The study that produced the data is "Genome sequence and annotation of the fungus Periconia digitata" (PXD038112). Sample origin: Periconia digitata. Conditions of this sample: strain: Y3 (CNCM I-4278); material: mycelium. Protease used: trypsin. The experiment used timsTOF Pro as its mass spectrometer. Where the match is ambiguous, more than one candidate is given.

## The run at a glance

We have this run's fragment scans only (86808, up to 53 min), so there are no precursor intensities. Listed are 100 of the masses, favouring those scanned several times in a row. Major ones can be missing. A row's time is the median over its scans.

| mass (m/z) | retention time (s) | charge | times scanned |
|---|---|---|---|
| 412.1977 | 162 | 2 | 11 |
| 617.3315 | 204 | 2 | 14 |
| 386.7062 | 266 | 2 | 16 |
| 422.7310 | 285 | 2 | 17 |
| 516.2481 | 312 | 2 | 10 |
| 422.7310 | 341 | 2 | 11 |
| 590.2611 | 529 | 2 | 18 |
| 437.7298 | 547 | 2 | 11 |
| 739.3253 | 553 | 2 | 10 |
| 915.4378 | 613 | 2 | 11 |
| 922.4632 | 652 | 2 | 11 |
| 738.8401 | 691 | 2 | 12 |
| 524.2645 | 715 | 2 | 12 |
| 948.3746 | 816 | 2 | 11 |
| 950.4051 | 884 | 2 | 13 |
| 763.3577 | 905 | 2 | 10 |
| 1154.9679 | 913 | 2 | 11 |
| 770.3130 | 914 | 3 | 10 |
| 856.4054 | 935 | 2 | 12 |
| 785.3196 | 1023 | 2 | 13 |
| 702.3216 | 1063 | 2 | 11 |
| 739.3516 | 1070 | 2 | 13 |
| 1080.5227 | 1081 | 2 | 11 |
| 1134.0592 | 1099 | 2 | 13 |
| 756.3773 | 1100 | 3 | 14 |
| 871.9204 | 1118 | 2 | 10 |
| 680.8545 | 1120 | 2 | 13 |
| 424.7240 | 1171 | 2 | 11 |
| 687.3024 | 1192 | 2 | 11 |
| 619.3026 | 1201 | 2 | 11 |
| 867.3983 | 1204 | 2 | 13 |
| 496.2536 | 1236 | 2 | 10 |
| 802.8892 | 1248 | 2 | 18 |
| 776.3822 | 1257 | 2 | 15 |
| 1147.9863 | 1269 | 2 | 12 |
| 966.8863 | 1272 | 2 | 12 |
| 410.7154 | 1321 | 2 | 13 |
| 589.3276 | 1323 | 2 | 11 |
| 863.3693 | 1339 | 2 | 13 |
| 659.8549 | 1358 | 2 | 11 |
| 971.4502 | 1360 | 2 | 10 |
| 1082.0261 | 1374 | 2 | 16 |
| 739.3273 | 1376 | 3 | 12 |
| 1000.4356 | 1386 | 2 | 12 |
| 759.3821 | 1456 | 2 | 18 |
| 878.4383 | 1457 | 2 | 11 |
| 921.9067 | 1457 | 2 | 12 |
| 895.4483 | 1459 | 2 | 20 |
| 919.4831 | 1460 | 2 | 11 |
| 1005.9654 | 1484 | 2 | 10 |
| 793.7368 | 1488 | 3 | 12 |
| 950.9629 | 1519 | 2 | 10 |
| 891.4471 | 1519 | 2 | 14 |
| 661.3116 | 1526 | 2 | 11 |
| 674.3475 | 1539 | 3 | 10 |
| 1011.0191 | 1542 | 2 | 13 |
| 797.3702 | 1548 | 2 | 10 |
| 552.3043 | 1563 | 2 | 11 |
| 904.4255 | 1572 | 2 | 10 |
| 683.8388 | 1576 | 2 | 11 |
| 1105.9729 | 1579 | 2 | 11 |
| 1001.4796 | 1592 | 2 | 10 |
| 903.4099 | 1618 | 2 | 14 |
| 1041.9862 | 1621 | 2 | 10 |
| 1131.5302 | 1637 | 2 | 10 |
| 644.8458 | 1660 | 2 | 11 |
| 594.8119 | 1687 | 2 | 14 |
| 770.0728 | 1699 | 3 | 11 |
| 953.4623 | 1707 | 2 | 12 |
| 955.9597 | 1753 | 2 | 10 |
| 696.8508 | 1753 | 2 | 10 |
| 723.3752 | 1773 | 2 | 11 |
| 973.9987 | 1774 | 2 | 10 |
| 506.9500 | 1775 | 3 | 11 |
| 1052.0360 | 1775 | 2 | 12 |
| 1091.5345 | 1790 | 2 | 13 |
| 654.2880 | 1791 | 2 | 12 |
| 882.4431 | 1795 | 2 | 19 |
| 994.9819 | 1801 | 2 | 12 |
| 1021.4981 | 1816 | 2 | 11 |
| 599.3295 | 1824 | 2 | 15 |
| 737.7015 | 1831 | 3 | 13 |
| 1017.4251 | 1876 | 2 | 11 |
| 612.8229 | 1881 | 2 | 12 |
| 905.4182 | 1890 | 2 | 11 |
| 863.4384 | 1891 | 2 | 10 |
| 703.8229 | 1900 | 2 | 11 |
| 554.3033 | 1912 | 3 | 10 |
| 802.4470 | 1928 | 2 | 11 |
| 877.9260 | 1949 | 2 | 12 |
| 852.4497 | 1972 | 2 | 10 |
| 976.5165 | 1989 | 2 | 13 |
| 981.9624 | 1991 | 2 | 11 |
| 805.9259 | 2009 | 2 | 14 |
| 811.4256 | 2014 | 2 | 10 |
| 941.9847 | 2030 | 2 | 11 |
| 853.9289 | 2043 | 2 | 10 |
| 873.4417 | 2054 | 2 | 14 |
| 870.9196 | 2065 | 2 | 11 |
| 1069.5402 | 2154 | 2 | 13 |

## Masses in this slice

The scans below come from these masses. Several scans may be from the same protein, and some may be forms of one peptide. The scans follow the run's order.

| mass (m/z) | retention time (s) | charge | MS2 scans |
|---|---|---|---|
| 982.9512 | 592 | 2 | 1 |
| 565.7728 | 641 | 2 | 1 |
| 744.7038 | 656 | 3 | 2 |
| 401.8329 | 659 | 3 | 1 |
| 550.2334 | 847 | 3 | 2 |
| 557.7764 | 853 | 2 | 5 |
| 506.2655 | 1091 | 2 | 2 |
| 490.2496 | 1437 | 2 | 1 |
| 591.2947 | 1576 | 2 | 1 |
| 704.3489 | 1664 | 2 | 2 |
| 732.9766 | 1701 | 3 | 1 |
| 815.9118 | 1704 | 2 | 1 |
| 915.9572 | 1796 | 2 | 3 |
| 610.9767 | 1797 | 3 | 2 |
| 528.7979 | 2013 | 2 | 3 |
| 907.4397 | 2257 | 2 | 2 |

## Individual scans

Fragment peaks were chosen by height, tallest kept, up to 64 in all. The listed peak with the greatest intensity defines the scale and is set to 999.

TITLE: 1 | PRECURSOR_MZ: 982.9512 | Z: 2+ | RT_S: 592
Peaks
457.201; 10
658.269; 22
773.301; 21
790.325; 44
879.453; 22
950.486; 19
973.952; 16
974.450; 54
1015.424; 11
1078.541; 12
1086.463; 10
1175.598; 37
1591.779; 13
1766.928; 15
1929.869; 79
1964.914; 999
Fragment assignments: 879.453 = y9; 950.486 = y10; 1078.541 = y11; 1175.598 = y12; 1591.779 = y16; 790.325 = b8; 1015.424 = b10; 1086.463 = b11; 457.201 = b5-H2O; 658.269 = b7-H2O; 773.301 = b8-NH3; 973.952 = p-H2O^2+; 974.450 = p-NH3^2+; 1964.914 = p
Rank 1: SNTATSNNPQASSTTGATVR (prob. 0.90)
Source protein: Coupling of ubiquitin conjugation to ER degradation protein 1 (PDIGIT_LOCUS10517, A0A9W4UK22)

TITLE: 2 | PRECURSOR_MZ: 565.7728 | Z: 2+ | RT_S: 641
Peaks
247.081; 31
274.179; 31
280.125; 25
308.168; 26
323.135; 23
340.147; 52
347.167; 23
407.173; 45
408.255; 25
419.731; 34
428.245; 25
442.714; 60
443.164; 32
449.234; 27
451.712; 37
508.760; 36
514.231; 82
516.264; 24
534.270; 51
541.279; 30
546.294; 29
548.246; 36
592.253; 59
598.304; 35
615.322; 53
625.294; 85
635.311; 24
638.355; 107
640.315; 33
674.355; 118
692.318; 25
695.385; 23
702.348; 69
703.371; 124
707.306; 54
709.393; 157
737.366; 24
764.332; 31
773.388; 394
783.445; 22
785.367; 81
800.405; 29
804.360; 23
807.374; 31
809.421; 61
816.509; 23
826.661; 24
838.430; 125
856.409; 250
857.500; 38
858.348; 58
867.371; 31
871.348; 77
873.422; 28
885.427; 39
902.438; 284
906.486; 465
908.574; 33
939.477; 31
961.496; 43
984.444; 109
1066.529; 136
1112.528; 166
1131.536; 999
Fragment assignments: 615.322 = y5; 308.168 = y5^2+; 702.348 = y6; 773.388 = y7; 902.438 = y8; 451.712 = y8^2+; 871.348 = b8; 984.444 = b9; 598.304 = y5-NH3; 638.355 = y6-CH4SO; 709.393 = y7-CH4SO; 838.430 = y8-CH4SO; 885.427 = y8-NH3; 442.714 = y8-H2O^2+; 340.147 = b3-H2O; 443.164 = int(SHAM(ox))
Rank 1: DLEASHAM(ox)IK (prob. 0.99)
Source protein: Septin-type G domain-containing protein (PDIGIT_LOCUS3028, A0A9W4U7V6)

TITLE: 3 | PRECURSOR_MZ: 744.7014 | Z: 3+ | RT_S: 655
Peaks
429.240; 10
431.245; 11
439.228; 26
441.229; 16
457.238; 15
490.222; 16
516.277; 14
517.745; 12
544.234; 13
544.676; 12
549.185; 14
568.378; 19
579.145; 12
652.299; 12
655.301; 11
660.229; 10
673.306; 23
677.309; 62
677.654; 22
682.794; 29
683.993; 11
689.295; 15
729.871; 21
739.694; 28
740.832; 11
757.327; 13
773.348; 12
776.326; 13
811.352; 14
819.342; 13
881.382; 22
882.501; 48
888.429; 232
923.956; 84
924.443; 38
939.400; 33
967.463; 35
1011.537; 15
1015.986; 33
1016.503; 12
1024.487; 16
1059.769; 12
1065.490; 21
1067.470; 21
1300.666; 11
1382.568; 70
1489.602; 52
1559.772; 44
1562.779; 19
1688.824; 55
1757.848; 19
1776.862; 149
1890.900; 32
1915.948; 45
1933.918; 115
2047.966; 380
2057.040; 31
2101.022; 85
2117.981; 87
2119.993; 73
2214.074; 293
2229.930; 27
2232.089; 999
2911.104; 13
Fragment assignments: 568.378 = y5; 882.501 = y8; 1011.537 = y9; 1300.666 = y12; 729.871 = y14^2+; 1559.772 = y15; 1688.824 = y16; 888.429 = y17^2+; 923.956 = y18^2+; 1933.918 = y19; 967.463 = y19^2+; 2047.966 = y20; 1024.487 = y20^2+; 457.238 = b5; 673.306 = b7; 1757.848 = y17-H2O; 1015.986 = y20-NH3^2+; 439.228 = b5-H2O; 655.301 = b7-H2O; 757.327 = b8-NH3; 429.240 = a5; 2232.089 = p
Rank 1: LANSASETSATTSEGEQPVKPK (prob. 0.99)
Source protein: Coupling of ubiquitin conjugation to ER degradation protein 1 (PDIGIT_LOCUS10517, A0A9W4UK22)

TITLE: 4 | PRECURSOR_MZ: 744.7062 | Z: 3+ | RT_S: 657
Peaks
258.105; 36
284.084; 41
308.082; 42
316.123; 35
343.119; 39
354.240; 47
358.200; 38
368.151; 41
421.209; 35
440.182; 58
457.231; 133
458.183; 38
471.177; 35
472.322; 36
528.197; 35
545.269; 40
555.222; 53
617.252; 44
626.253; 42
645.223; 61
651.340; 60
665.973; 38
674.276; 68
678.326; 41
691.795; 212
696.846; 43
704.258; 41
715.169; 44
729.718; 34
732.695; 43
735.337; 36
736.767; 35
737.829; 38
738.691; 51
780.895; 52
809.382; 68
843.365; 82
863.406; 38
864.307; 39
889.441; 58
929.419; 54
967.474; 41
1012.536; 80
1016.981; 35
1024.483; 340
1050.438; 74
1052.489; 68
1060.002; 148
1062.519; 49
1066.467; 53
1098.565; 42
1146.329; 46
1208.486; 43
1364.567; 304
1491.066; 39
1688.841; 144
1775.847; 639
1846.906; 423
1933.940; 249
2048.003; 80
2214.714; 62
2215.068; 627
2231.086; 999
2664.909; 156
The same precursor as scan 3 and at about the same time. The peaks in common include that scan's y16, y19, y19^2+, y20 and y20^2+.
Fragment assignments: 1098.565 = y10; 1688.841 = y16; 1775.847 = y17; 1846.906 = y18; 1933.940 = y19; 967.474 = y19^2+; 2048.003 = y20; 1024.483 = y20^2+; 1060.002 = y21^2+; 738.691 = p-H2O^3+
Rank 1: LANSASETSATTSEGEQPVKPK (prob. 0.90)
Source protein: Coupling of ubiquitin conjugation to ER degradation protein 1 (PDIGIT_LOCUS10517, A0A9W4UK22)

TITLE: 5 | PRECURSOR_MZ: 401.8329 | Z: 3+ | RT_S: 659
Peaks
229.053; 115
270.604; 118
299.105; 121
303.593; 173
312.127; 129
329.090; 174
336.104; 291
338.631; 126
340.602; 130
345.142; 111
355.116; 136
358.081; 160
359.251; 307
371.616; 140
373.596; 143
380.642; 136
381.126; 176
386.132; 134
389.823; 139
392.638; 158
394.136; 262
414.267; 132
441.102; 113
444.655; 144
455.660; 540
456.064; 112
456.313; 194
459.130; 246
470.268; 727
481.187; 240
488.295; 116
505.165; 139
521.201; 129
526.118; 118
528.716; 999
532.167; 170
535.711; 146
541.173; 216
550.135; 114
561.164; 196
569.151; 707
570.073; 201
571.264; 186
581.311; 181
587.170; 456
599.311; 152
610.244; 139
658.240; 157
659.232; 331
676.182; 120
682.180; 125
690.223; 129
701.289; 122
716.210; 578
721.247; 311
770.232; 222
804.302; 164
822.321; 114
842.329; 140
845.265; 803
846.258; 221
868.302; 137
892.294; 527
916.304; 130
Fragment assignments: 488.295 = y4; 528.716 = y8^2+; 587.170 = b4; 716.210 = b5; 845.265 = b6; 916.304 = b7; 470.268 = y4-H2O; 599.311 = y5-H2O; 455.660 = y7-H2O^2+; 569.151 = b4-H2O
Rank 1: FKEEEEALR with an iron(III) ion in place of three protons (+52.911 Da); the site is not settled (prob. 0.85)
Source protein: Septin-type G domain-containing protein (PDIGIT_LOCUS3028, A0A9W4U7V6)

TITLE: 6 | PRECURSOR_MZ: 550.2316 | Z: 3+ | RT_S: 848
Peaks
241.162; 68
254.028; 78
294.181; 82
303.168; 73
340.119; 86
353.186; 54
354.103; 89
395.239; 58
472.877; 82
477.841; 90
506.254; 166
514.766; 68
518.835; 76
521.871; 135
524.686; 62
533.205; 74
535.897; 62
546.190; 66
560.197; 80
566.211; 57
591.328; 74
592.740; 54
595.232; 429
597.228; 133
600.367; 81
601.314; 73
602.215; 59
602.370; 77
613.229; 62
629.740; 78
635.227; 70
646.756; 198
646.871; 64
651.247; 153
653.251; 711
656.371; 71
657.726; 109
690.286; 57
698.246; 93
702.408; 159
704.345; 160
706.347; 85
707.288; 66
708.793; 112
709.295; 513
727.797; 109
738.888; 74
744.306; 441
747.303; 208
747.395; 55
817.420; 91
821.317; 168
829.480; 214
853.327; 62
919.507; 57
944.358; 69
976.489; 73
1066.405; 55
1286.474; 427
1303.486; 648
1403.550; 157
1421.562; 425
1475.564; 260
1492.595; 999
Fragment assignments: 294.181 = y2; 821.317 = y6; 597.228 = y9^2+; 646.756 = y10^2+; 1421.562 = y11; 1492.595 = y12; 1403.550 = y11-H2O; 1475.564 = y12-NH3
Rank 1: GVAEVENEDHC(cam)DFK (prob. 0.70)
Source protein: Septin-type G domain-containing protein (PDIGIT_LOCUS3028, A0A9W4U7V6), if the peptide is right

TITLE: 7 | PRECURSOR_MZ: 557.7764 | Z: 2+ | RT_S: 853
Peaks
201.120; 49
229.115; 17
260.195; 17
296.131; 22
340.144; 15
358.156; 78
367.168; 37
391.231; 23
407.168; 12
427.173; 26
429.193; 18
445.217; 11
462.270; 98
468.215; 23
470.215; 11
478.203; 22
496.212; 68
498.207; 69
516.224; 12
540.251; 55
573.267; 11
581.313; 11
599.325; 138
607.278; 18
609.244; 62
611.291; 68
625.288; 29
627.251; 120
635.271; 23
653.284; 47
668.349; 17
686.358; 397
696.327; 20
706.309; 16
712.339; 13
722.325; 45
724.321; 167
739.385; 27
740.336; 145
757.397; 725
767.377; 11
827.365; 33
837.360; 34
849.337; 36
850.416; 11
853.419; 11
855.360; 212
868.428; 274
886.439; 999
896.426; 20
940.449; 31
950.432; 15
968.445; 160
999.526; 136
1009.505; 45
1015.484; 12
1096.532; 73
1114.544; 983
Compared with scan 2, this peptide measures about 15.99 Da lighter. Moved by the same mass: scan 2's b8 to 855.360, b9 to 968.445, y5 to 599.325, y6 to 686.358, y7 to 757.397.
Fragment assignments: 260.195 = y2; 391.231 = y3; 462.270 = y4; 599.325 = y5; 686.358 = y6; 757.397 = y7; 886.439 = y8; 999.526 = y9; 229.115 = b2; 358.156 = b3; 429.193 = b4; 516.224 = b5; 653.284 = b6; 724.321 = b7; 855.360 = b8; 968.445 = b9; 668.349 = y6-H2O; 739.385 = y7-H2O; 868.428 = y8-H2O; 340.144 = b3-H2O; 498.207 = b5-H2O; 635.271 = b6-H2O; 706.309 = b7-H2O; 837.360 = b8-H2O; 950.432 = b9-H2O; 201.120 = a2; 625.288 = a6; 696.327 = a7; 827.365 = a8; 940.449 = a9; 1114.544 = p; 296.131 = int(ASH); 367.168 = int(ASHA); 427.173 = int(SHAM)
Rank 1: DLEASHAMIK (prob. 0.99)
Source protein: Septin-type G domain-containing protein (PDIGIT_LOCUS3028, A0A9W4U7V6)

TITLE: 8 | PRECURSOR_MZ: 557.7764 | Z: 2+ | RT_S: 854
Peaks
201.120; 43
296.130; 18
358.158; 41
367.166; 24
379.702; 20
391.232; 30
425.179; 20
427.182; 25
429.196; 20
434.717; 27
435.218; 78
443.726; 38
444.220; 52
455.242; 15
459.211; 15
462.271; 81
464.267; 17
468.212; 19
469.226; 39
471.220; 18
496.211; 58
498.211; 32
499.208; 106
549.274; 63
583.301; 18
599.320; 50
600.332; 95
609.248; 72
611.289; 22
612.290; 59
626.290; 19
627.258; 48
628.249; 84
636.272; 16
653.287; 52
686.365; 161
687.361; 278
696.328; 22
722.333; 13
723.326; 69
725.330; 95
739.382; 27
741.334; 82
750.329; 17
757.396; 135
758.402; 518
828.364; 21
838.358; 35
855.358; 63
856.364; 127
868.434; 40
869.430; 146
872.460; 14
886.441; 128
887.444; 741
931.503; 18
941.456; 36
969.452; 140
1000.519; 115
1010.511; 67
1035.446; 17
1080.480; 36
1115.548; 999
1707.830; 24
Same precursor as scan 7 and at about the same time. Shared peaks include scan 7's b6, b8, y3, y4, y5, y6, y7 and y8.
Fragment assignments: 391.232 = y3; 462.271 = y4; 599.320 = y5; 686.365 = y6; 757.396 = y7; 886.441 = y8; 443.726 = y8^2+; 358.158 = b3; 429.196 = b4; 653.287 = b6; 855.358 = b8; 739.382 = y7-H2O; 868.434 = y8-H2O; 434.717 = y8-H2O^2+; 435.218 = y8-NH3^2+; 498.211 = b5-H2O; 201.120 = a2; 549.274 = p-NH3^2+
Rank 1: DLEASHAMIK (prob. 0.99)
Source protein: Septin-type G domain-containing protein (PDIGIT_LOCUS3028, A0A9W4U7V6)

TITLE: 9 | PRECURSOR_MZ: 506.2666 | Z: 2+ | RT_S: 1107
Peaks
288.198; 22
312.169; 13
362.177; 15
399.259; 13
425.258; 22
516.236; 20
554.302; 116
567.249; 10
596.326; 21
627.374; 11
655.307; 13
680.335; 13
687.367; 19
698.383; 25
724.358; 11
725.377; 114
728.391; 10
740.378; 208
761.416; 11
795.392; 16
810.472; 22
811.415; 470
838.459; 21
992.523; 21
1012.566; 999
Fragment assignments: 425.258 = y3; 554.302 = y4; 740.378 = y5; 811.415 = y6; 362.177 = y5-NH3^2+
Rank 1: SIAWELHR (prob. 0.75)
Source protein: Coupling of ubiquitin conjugation to ER degradation protein 1 (PDIGIT_LOCUS10517, A0A9W4UK22), if the peptide is right

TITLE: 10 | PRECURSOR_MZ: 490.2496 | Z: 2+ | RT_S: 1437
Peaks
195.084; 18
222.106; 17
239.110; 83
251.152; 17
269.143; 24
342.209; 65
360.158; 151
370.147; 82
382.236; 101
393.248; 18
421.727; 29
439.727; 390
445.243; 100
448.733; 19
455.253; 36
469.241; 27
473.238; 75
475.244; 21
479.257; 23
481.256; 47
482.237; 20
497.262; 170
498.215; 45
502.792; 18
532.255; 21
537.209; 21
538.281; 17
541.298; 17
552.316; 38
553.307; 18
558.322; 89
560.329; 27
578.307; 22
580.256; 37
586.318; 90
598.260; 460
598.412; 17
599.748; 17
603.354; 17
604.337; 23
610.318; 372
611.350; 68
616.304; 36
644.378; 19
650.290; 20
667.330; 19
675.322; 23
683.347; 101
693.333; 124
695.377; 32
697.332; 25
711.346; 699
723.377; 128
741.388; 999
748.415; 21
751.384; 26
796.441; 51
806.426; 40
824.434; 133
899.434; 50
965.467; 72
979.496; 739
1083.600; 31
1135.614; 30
Fragment assignments: 382.236 = y3; 497.262 = y4; 741.388 = y6; 439.727 = y7^2+; 239.110 = b2; 370.147 = b3; 598.260 = b5; 711.346 = b6; 824.434 = b7; 479.257 = y4-H2O; 723.377 = y6-H2O; 580.256 = b5-H2O; 693.333 = b6-H2O; 806.426 = b7-H2O; 683.347 = a6; 481.256 = p-H2O^2+; 979.496 = p; 360.158 = int(MLD); 473.238 = int(MLDL)
Rank 1: THMLDLIH (prob. 0.99)
Source protein: Septin-type G domain-containing protein (PDIGIT_LOCUS3028, A0A9W4U7V6)

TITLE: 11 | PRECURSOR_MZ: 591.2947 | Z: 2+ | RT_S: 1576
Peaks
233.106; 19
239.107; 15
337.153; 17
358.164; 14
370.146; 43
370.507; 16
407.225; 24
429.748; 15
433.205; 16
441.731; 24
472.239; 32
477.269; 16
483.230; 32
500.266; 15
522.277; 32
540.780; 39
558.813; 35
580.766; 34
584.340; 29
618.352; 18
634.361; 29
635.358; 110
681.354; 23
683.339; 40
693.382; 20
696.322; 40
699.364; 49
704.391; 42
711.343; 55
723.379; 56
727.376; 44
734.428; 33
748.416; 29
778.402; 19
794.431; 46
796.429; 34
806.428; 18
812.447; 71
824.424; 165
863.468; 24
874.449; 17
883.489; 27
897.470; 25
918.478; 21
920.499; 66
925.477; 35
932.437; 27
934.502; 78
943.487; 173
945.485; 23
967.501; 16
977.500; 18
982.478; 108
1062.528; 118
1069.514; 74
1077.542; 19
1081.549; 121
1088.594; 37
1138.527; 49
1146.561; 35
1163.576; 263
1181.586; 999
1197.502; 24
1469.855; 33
Relative to scan 10, this peptide measures about 202.09 Da heavier. Recurring here: scan 10's b3, b6 and b7. Moved by the same mass, divided by the ion's charge: scan 10's y3 to 584.340 (y5 here), y4 to 699.364 (y6 here), y6 to 943.487 (y8 here), y7^2+ to 540.780 (y9^2+ here).
Fragment assignments: 358.164 = y3; 584.340 = y5; 699.364 = y6; 812.447 = y7; 943.487 = y8; 540.780 = y9^2+; 370.146 = b3; 483.230 = b4; 711.343 = b6; 824.424 = b7; 1062.528 = b9; 681.354 = y6-H2O; 794.431 = y7-H2O; 925.477 = y8-H2O; 806.428 = b7-H2O; 472.239 = b8-H2O^2+; 796.429 = a7; 1181.586 = p
Rank 1: THMLDLIHTT (prob. 0.99)
Source protein: Septin-type G domain-containing protein (PDIGIT_LOCUS3028, A0A9W4U7V6)

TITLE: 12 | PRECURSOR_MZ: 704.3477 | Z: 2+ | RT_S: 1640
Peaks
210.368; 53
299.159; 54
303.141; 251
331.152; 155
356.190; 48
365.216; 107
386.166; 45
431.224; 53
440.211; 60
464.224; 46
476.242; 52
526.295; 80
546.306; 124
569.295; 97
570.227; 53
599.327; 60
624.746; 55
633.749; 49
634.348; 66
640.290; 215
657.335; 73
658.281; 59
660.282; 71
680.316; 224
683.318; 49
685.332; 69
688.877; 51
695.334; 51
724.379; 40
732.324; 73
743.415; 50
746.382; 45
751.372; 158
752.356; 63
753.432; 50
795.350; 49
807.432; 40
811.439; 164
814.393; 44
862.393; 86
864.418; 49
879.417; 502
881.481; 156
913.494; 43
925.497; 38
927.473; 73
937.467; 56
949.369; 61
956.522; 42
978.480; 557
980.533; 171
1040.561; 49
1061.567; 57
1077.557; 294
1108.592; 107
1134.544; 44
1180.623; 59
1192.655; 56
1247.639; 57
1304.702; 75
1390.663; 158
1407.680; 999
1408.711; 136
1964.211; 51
Fragment assignments: 365.216 = y3; 680.316 = y6; 751.372 = y7; 879.417 = y8; 440.211 = y8^2+; 978.480 = y9; 1077.557 = y10; 1247.639 = y12; 657.335 = b6; 476.242 = y4-H2O; 862.393 = y8-NH3; 303.141 = a3; 695.334 = p-H2O^2+; 1407.680 = p; 356.190 = int(VQAG); 386.166 = int(QAGE)
Rank 1: C(cam)GLVVQAGEEAFK (prob. 0.99)
Source protein: Probable vacuolar protein sorting-associated protein 16 homolog (PDIGIT_LOCUS14502, A0A9W4UUR4)

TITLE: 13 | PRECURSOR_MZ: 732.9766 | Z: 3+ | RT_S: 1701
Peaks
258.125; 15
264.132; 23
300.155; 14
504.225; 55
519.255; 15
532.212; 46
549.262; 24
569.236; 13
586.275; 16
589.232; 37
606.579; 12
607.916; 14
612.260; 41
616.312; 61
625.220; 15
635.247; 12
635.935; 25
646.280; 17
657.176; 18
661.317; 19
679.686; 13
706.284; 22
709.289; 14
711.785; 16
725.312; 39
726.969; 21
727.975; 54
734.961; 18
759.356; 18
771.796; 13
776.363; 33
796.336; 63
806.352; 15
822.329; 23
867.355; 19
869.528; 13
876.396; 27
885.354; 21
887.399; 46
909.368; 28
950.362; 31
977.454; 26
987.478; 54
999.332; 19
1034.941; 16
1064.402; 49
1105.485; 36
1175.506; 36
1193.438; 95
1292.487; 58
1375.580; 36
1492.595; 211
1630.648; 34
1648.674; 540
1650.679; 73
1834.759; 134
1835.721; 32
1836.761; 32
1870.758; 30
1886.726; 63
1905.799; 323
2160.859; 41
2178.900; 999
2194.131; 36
Fragment assignments: 569.236 = y4; 706.284 = y5; 950.362 = y7; 1064.402 = y8; 1193.438 = y9; 1492.595 = y12; 796.336 = y13^2+; 1648.674 = y14; 1834.759 = y15; 612.260 = y15^3+; 1905.799 = y16; 635.935 = y16^3+; 1034.941 = y17^2+; 776.363 = b7; 1630.648 = y14-H2O; 909.368 = y15-NH3^2+; 532.212 = b4-NH3; 589.232 = b5-NH3; 887.399 = b8-H2O; 1886.726 = b16-NH3; 264.132 = a2; 726.969 = p-H2O^3+; 300.155 = int(VAE)
Rank 1: QYAWGVAEVENEDHC(cam)DFK (prob. 0.99)
Source protein: Septin-type G domain-containing protein (PDIGIT_LOCUS3028, A0A9W4U7V6)

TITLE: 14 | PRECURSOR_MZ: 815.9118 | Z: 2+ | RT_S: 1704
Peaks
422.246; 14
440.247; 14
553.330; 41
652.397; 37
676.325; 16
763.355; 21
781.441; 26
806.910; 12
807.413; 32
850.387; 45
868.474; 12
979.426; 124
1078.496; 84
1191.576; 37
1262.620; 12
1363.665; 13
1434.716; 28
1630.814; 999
Fragment assignments: 676.325 = y6; 763.355 = y7; 850.387 = y8; 979.426 = y9; 1078.496 = y10; 1191.576 = y11; 1262.620 = y12; 1363.665 = y13; 1434.716 = y14; 440.247 = b5; 553.330 = b6; 652.397 = b7; 781.441 = b8; 868.474 = b9; 806.910 = p-H2O^2+; 807.413 = p-NH3^2+; 1630.814 = p
Rank 1: PVATALVESSALDSDR (prob. 0.99)
Source protein: Probable vacuolar protein sorting-associated protein 16 homolog (PDIGIT_LOCUS14502, A0A9W4UUR4)

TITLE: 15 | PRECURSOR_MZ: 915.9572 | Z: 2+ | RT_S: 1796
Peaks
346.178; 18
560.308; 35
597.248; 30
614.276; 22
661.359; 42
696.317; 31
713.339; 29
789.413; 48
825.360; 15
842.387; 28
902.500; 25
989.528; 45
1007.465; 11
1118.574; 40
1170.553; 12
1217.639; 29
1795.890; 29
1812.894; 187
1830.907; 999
Fragment assignments: 346.178 = y3; 560.308 = y5; 661.359 = y6; 789.413 = y7; 902.500 = y8; 989.528 = y9; 1118.574 = y10; 1217.639 = y11; 614.276 = b5; 713.339 = b6; 842.387 = b7; 1170.553 = b10; 597.248 = b5-NH3; 696.317 = b6-NH3; 825.360 = b7-NH3; 1830.907 = p
Rank 1: QLENEVESLQTTIGNR (prob. 0.99)
Source protein: Septin-type G domain-containing protein (PDIGIT_LOCUS3028, A0A9W4U7V6)

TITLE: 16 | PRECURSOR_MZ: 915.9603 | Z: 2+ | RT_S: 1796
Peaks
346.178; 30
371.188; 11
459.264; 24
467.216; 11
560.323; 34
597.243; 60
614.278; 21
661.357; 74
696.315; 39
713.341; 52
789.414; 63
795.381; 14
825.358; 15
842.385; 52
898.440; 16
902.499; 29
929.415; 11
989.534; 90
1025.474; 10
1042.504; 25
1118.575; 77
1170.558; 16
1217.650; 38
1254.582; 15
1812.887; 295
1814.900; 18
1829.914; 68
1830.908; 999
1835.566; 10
Same precursor as scan 15 and at about the same time. The peaks in common include that scan's b10, y3, y6, y7, y8, y9, y10 and y11.
Fragment assignments: 346.178 = y3; 459.264 = y4; 661.357 = y6; 789.414 = y7; 902.499 = y8; 989.534 = y9; 1118.575 = y10; 1217.650 = y11; 795.381 = y14^2+; 371.188 = b3; 614.278 = b5; 713.341 = b6; 842.385 = b7; 929.415 = b8; 1042.504 = b9; 1170.558 = b10; 467.216 = b4-H2O; 597.243 = b5-NH3; 696.315 = b6-NH3; 825.358 = b7-NH3; 1025.474 = b9-NH3; 1254.582 = b11-NH3; 1830.908 = p
Rank 1: QLENEVESLQTTIGNR (prob. 0.99)
Source protein: Septin-type G domain-containing protein (PDIGIT_LOCUS3028, A0A9W4U7V6)

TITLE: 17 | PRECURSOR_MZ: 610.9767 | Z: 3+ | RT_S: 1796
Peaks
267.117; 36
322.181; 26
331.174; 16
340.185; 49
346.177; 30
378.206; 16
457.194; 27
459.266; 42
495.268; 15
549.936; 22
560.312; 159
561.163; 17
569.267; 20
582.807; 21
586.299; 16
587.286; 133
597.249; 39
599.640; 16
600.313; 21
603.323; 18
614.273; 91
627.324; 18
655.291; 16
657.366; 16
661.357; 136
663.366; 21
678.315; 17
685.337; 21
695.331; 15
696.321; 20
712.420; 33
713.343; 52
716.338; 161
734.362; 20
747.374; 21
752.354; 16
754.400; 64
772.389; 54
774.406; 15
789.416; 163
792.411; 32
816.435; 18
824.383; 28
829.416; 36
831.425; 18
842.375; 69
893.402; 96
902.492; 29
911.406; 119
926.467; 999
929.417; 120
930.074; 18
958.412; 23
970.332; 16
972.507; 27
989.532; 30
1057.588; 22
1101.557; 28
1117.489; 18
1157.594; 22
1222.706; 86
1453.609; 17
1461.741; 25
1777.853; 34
Same neutral mass as scan 16, in a different charge state and at about the same time. Shared peaks include scan 16's b7, b8, y3, y4, y6, y7, y8 and y9.
Fragment assignments: 346.177 = y3; 459.266 = y4; 560.312 = y5; 661.357 = y6; 789.416 = y7; 902.492 = y8; 989.532 = y9; 495.268 = y9^2+; 614.273 = b5; 713.343 = b6; 842.375 = b7; 929.417 = b8; 322.181 = y6-H2O^2+; 772.389 = y7-NH3; 972.507 = y9-NH3; 1101.557 = y10-NH3; 600.313 = y11-H2O^2+; 597.249 = b5-NH3; 695.331 = b6-H2O; 696.321 = b6-NH3; 824.383 = b7-H2O; 911.406 = b8-H2O
Rank 1: QLENEVESLQTTIGNR (prob. 0.99)
Source protein: Septin-type G domain-containing protein (PDIGIT_LOCUS3028, A0A9W4U7V6)

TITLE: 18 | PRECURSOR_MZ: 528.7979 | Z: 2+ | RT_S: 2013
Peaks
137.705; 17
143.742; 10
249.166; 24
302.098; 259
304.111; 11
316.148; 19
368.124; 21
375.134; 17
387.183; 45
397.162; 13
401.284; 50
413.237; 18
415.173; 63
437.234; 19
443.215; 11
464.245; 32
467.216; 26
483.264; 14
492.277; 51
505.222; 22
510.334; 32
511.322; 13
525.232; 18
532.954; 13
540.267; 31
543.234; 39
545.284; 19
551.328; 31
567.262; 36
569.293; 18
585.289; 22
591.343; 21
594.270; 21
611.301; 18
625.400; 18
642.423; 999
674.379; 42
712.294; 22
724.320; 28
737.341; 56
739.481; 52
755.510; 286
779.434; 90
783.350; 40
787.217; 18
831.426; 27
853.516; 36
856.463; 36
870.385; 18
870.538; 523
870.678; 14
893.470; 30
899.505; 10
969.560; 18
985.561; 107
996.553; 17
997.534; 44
Fragment assignments: 401.284 = y3; 642.423 = y5; 755.510 = y6; 870.538 = y7; 985.561 = y8; 302.098 = b3; 415.173 = b4; 625.400 = y5-NH3; 853.516 = y7-NH3; 387.183 = a4
Rank 1: ADDLIQLIR (prob. 0.99)
Source protein: Probable vacuolar protein sorting-associated protein 16 homolog (PDIGIT_LOCUS14502, A0A9W4UUR4)

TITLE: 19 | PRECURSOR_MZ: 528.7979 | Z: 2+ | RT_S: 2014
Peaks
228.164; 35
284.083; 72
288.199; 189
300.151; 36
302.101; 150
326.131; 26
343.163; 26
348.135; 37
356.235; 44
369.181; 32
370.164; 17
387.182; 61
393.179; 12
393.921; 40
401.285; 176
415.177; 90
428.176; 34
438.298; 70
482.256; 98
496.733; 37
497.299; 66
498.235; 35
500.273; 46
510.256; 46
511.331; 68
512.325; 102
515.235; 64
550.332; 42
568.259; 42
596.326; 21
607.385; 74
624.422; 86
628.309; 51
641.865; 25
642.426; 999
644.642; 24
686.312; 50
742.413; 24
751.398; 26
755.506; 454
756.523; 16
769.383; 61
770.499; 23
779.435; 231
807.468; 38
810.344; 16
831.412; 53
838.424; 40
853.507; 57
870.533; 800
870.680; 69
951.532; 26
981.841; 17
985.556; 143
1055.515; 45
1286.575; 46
The same precursor as scan 18 and at about the same time. Shared peaks include that scan's b3, b4, y3, y5, y6, y7 and y8.
Fragment assignments: 288.199 = y2; 401.285 = y3; 642.426 = y5; 755.506 = y6; 870.533 = y7; 985.556 = y8; 302.101 = b3; 415.177 = b4; 511.331 = y4-H2O; 512.325 = y4-NH3; 853.507 = y7-NH3; 284.083 = b3-H2O; 510.256 = b5-H2O; 751.398 = b7-H2O; 387.182 = a4
Rank 1: ADDLIQLIR (prob. 0.99)
Source protein: Probable vacuolar protein sorting-associated protein 16 homolog (PDIGIT_LOCUS14502, A0A9W4UUR4)

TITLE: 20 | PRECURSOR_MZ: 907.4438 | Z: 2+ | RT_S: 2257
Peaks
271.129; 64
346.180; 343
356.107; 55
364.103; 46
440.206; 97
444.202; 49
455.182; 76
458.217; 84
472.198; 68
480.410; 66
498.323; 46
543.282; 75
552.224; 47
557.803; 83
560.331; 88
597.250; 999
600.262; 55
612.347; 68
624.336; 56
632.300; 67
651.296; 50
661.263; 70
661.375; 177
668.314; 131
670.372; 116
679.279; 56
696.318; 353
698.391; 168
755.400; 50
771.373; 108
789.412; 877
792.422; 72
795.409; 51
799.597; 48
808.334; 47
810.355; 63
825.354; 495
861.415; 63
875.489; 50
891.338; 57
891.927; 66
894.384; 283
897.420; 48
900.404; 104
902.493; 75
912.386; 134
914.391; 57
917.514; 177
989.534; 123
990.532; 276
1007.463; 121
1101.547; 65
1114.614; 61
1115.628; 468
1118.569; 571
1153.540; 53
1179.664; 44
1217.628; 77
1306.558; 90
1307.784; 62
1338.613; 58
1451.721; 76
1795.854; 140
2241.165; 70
Compared with scan 15, the neutral mass is about 17.03 Da lighter. Recurring here: scan 15's y3, y6, y7, y8, y9, y10 and y11. Moved by the same mass: scan 15's b5 to 597.250, b6 to 696.318, b7 to 825.354, b10 to 1153.540.
Fragment assignments: 346.180 = y3; 661.375 = y6; 789.412 = y7; 902.493 = y8; 989.534 = y9; 1118.569 = y10; 1217.628 = y11; 597.250 = b5; 696.318 = b6; 825.354 = b7; 912.386 = b8; 1153.540 = b10; 543.282 = y5-NH3; 1101.547 = y10-NH3; 679.279 = b6-NH3; 808.334 = b7-NH3; 894.384 = b8-H2O; 1007.463 = b9-H2O; 1338.613 = b12-NH3; 668.314 = a6; 458.217 = int(ESLQ); 472.198 = int(ENEV)
Rank 1: (pyro)-QLENEVESLQTTIGNR (prob. 0.90)
Source protein: Septin-type G domain-containing protein (PDIGIT_LOCUS3028, A0A9W4U7V6)

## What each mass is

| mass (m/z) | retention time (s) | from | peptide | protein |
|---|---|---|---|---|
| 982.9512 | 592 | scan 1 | SNTATSNNPQASSTTGATVR | Coupling of ubiquitin conjugation to ER degradation protein 1 (A0A9W4UK22) |
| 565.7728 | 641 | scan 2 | DLEASHAM(ox)IK | Septin-type G domain-containing protein (A0A9W4U7V6) |
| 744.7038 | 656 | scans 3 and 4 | LANSASETSATTSEGEQPVKPK | Coupling of ubiquitin conjugation to ER degradation protein 1 (A0A9W4UK22) |
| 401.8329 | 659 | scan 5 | FKEEEEALR, carrying an iron(III) ion in place of three protons (+52.911 Da) at an undetermined site | Septin-type G domain-containing protein (A0A9W4U7V6) |
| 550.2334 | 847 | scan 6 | GVAEVENEDHC(cam)DFK (uncertain) | Septin-type G domain-containing protein (A0A9W4U7V6), if the peptide is right |
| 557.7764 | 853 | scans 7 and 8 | DLEASHAMIK | Septin-type G domain-containing protein (A0A9W4U7V6) |
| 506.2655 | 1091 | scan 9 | SIAWELHR (uncertain) | Coupling of ubiquitin conjugation to ER degradation protein 1 (A0A9W4UK22), if the peptide is right |
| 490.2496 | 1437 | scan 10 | THMLDLIH | Septin-type G domain-containing protein (A0A9W4U7V6) |
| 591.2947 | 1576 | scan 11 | THMLDLIHTT | Septin-type G domain-containing protein (A0A9W4U7V6) |
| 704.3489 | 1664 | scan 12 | C(cam)GLVVQAGEEAFK | Probable vacuolar protein sorting-associated protein 16 homolog (A0A9W4UUR4) |
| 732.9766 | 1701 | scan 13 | QYAWGVAEVENEDHC(cam)DFK | Septin-type G domain-containing protein (A0A9W4U7V6) |
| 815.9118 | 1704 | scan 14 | PVATALVESSALDSDR | Probable vacuolar protein sorting-associated protein 16 homolog (A0A9W4UUR4) |
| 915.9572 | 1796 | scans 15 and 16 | QLENEVESLQTTIGNR | Septin-type G domain-containing protein (A0A9W4U7V6) |
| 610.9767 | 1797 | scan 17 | QLENEVESLQTTIGNR | Septin-type G domain-containing protein (A0A9W4U7V6) |
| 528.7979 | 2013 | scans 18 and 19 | ADDLIQLIR | Probable vacuolar protein sorting-associated protein 16 homolog (A0A9W4UUR4) |
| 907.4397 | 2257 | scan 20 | (pyro)-QLENEVESLQTTIGNR | Septin-type G domain-containing protein (A0A9W4U7V6) |

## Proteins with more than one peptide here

- Scans 1, 3 and 4: 2 peptides of Coupling of ubiquitin conjugation to ER degradation protein 1 (PDIGIT_LOCUS10517, A0A9W4UK22). These scans cover residues 28-47 and 139-160 of its 196 residues. Scan 9 may belong here too.
- Scans 2, 5, 7, 8, 10, 11, 13, 15, 16, 17 and 20: 6 peptides of Septin-type G domain-containing protein (PDIGIT_LOCUS3028, A0A9W4U7V6). These scans cover residues 247-264, 273-282, 313-321 and 352-377 of its 382 residues. Scan 6 may belong here too.
- Scans 12, 14, 18 and 19: 3 peptides of Probable vacuolar protein sorting-associated protein 16 homolog (PDIGIT_LOCUS14502, A0A9W4UUR4). These scans cover residues 353-361, 582-597 and 799-811 of its 845 residues.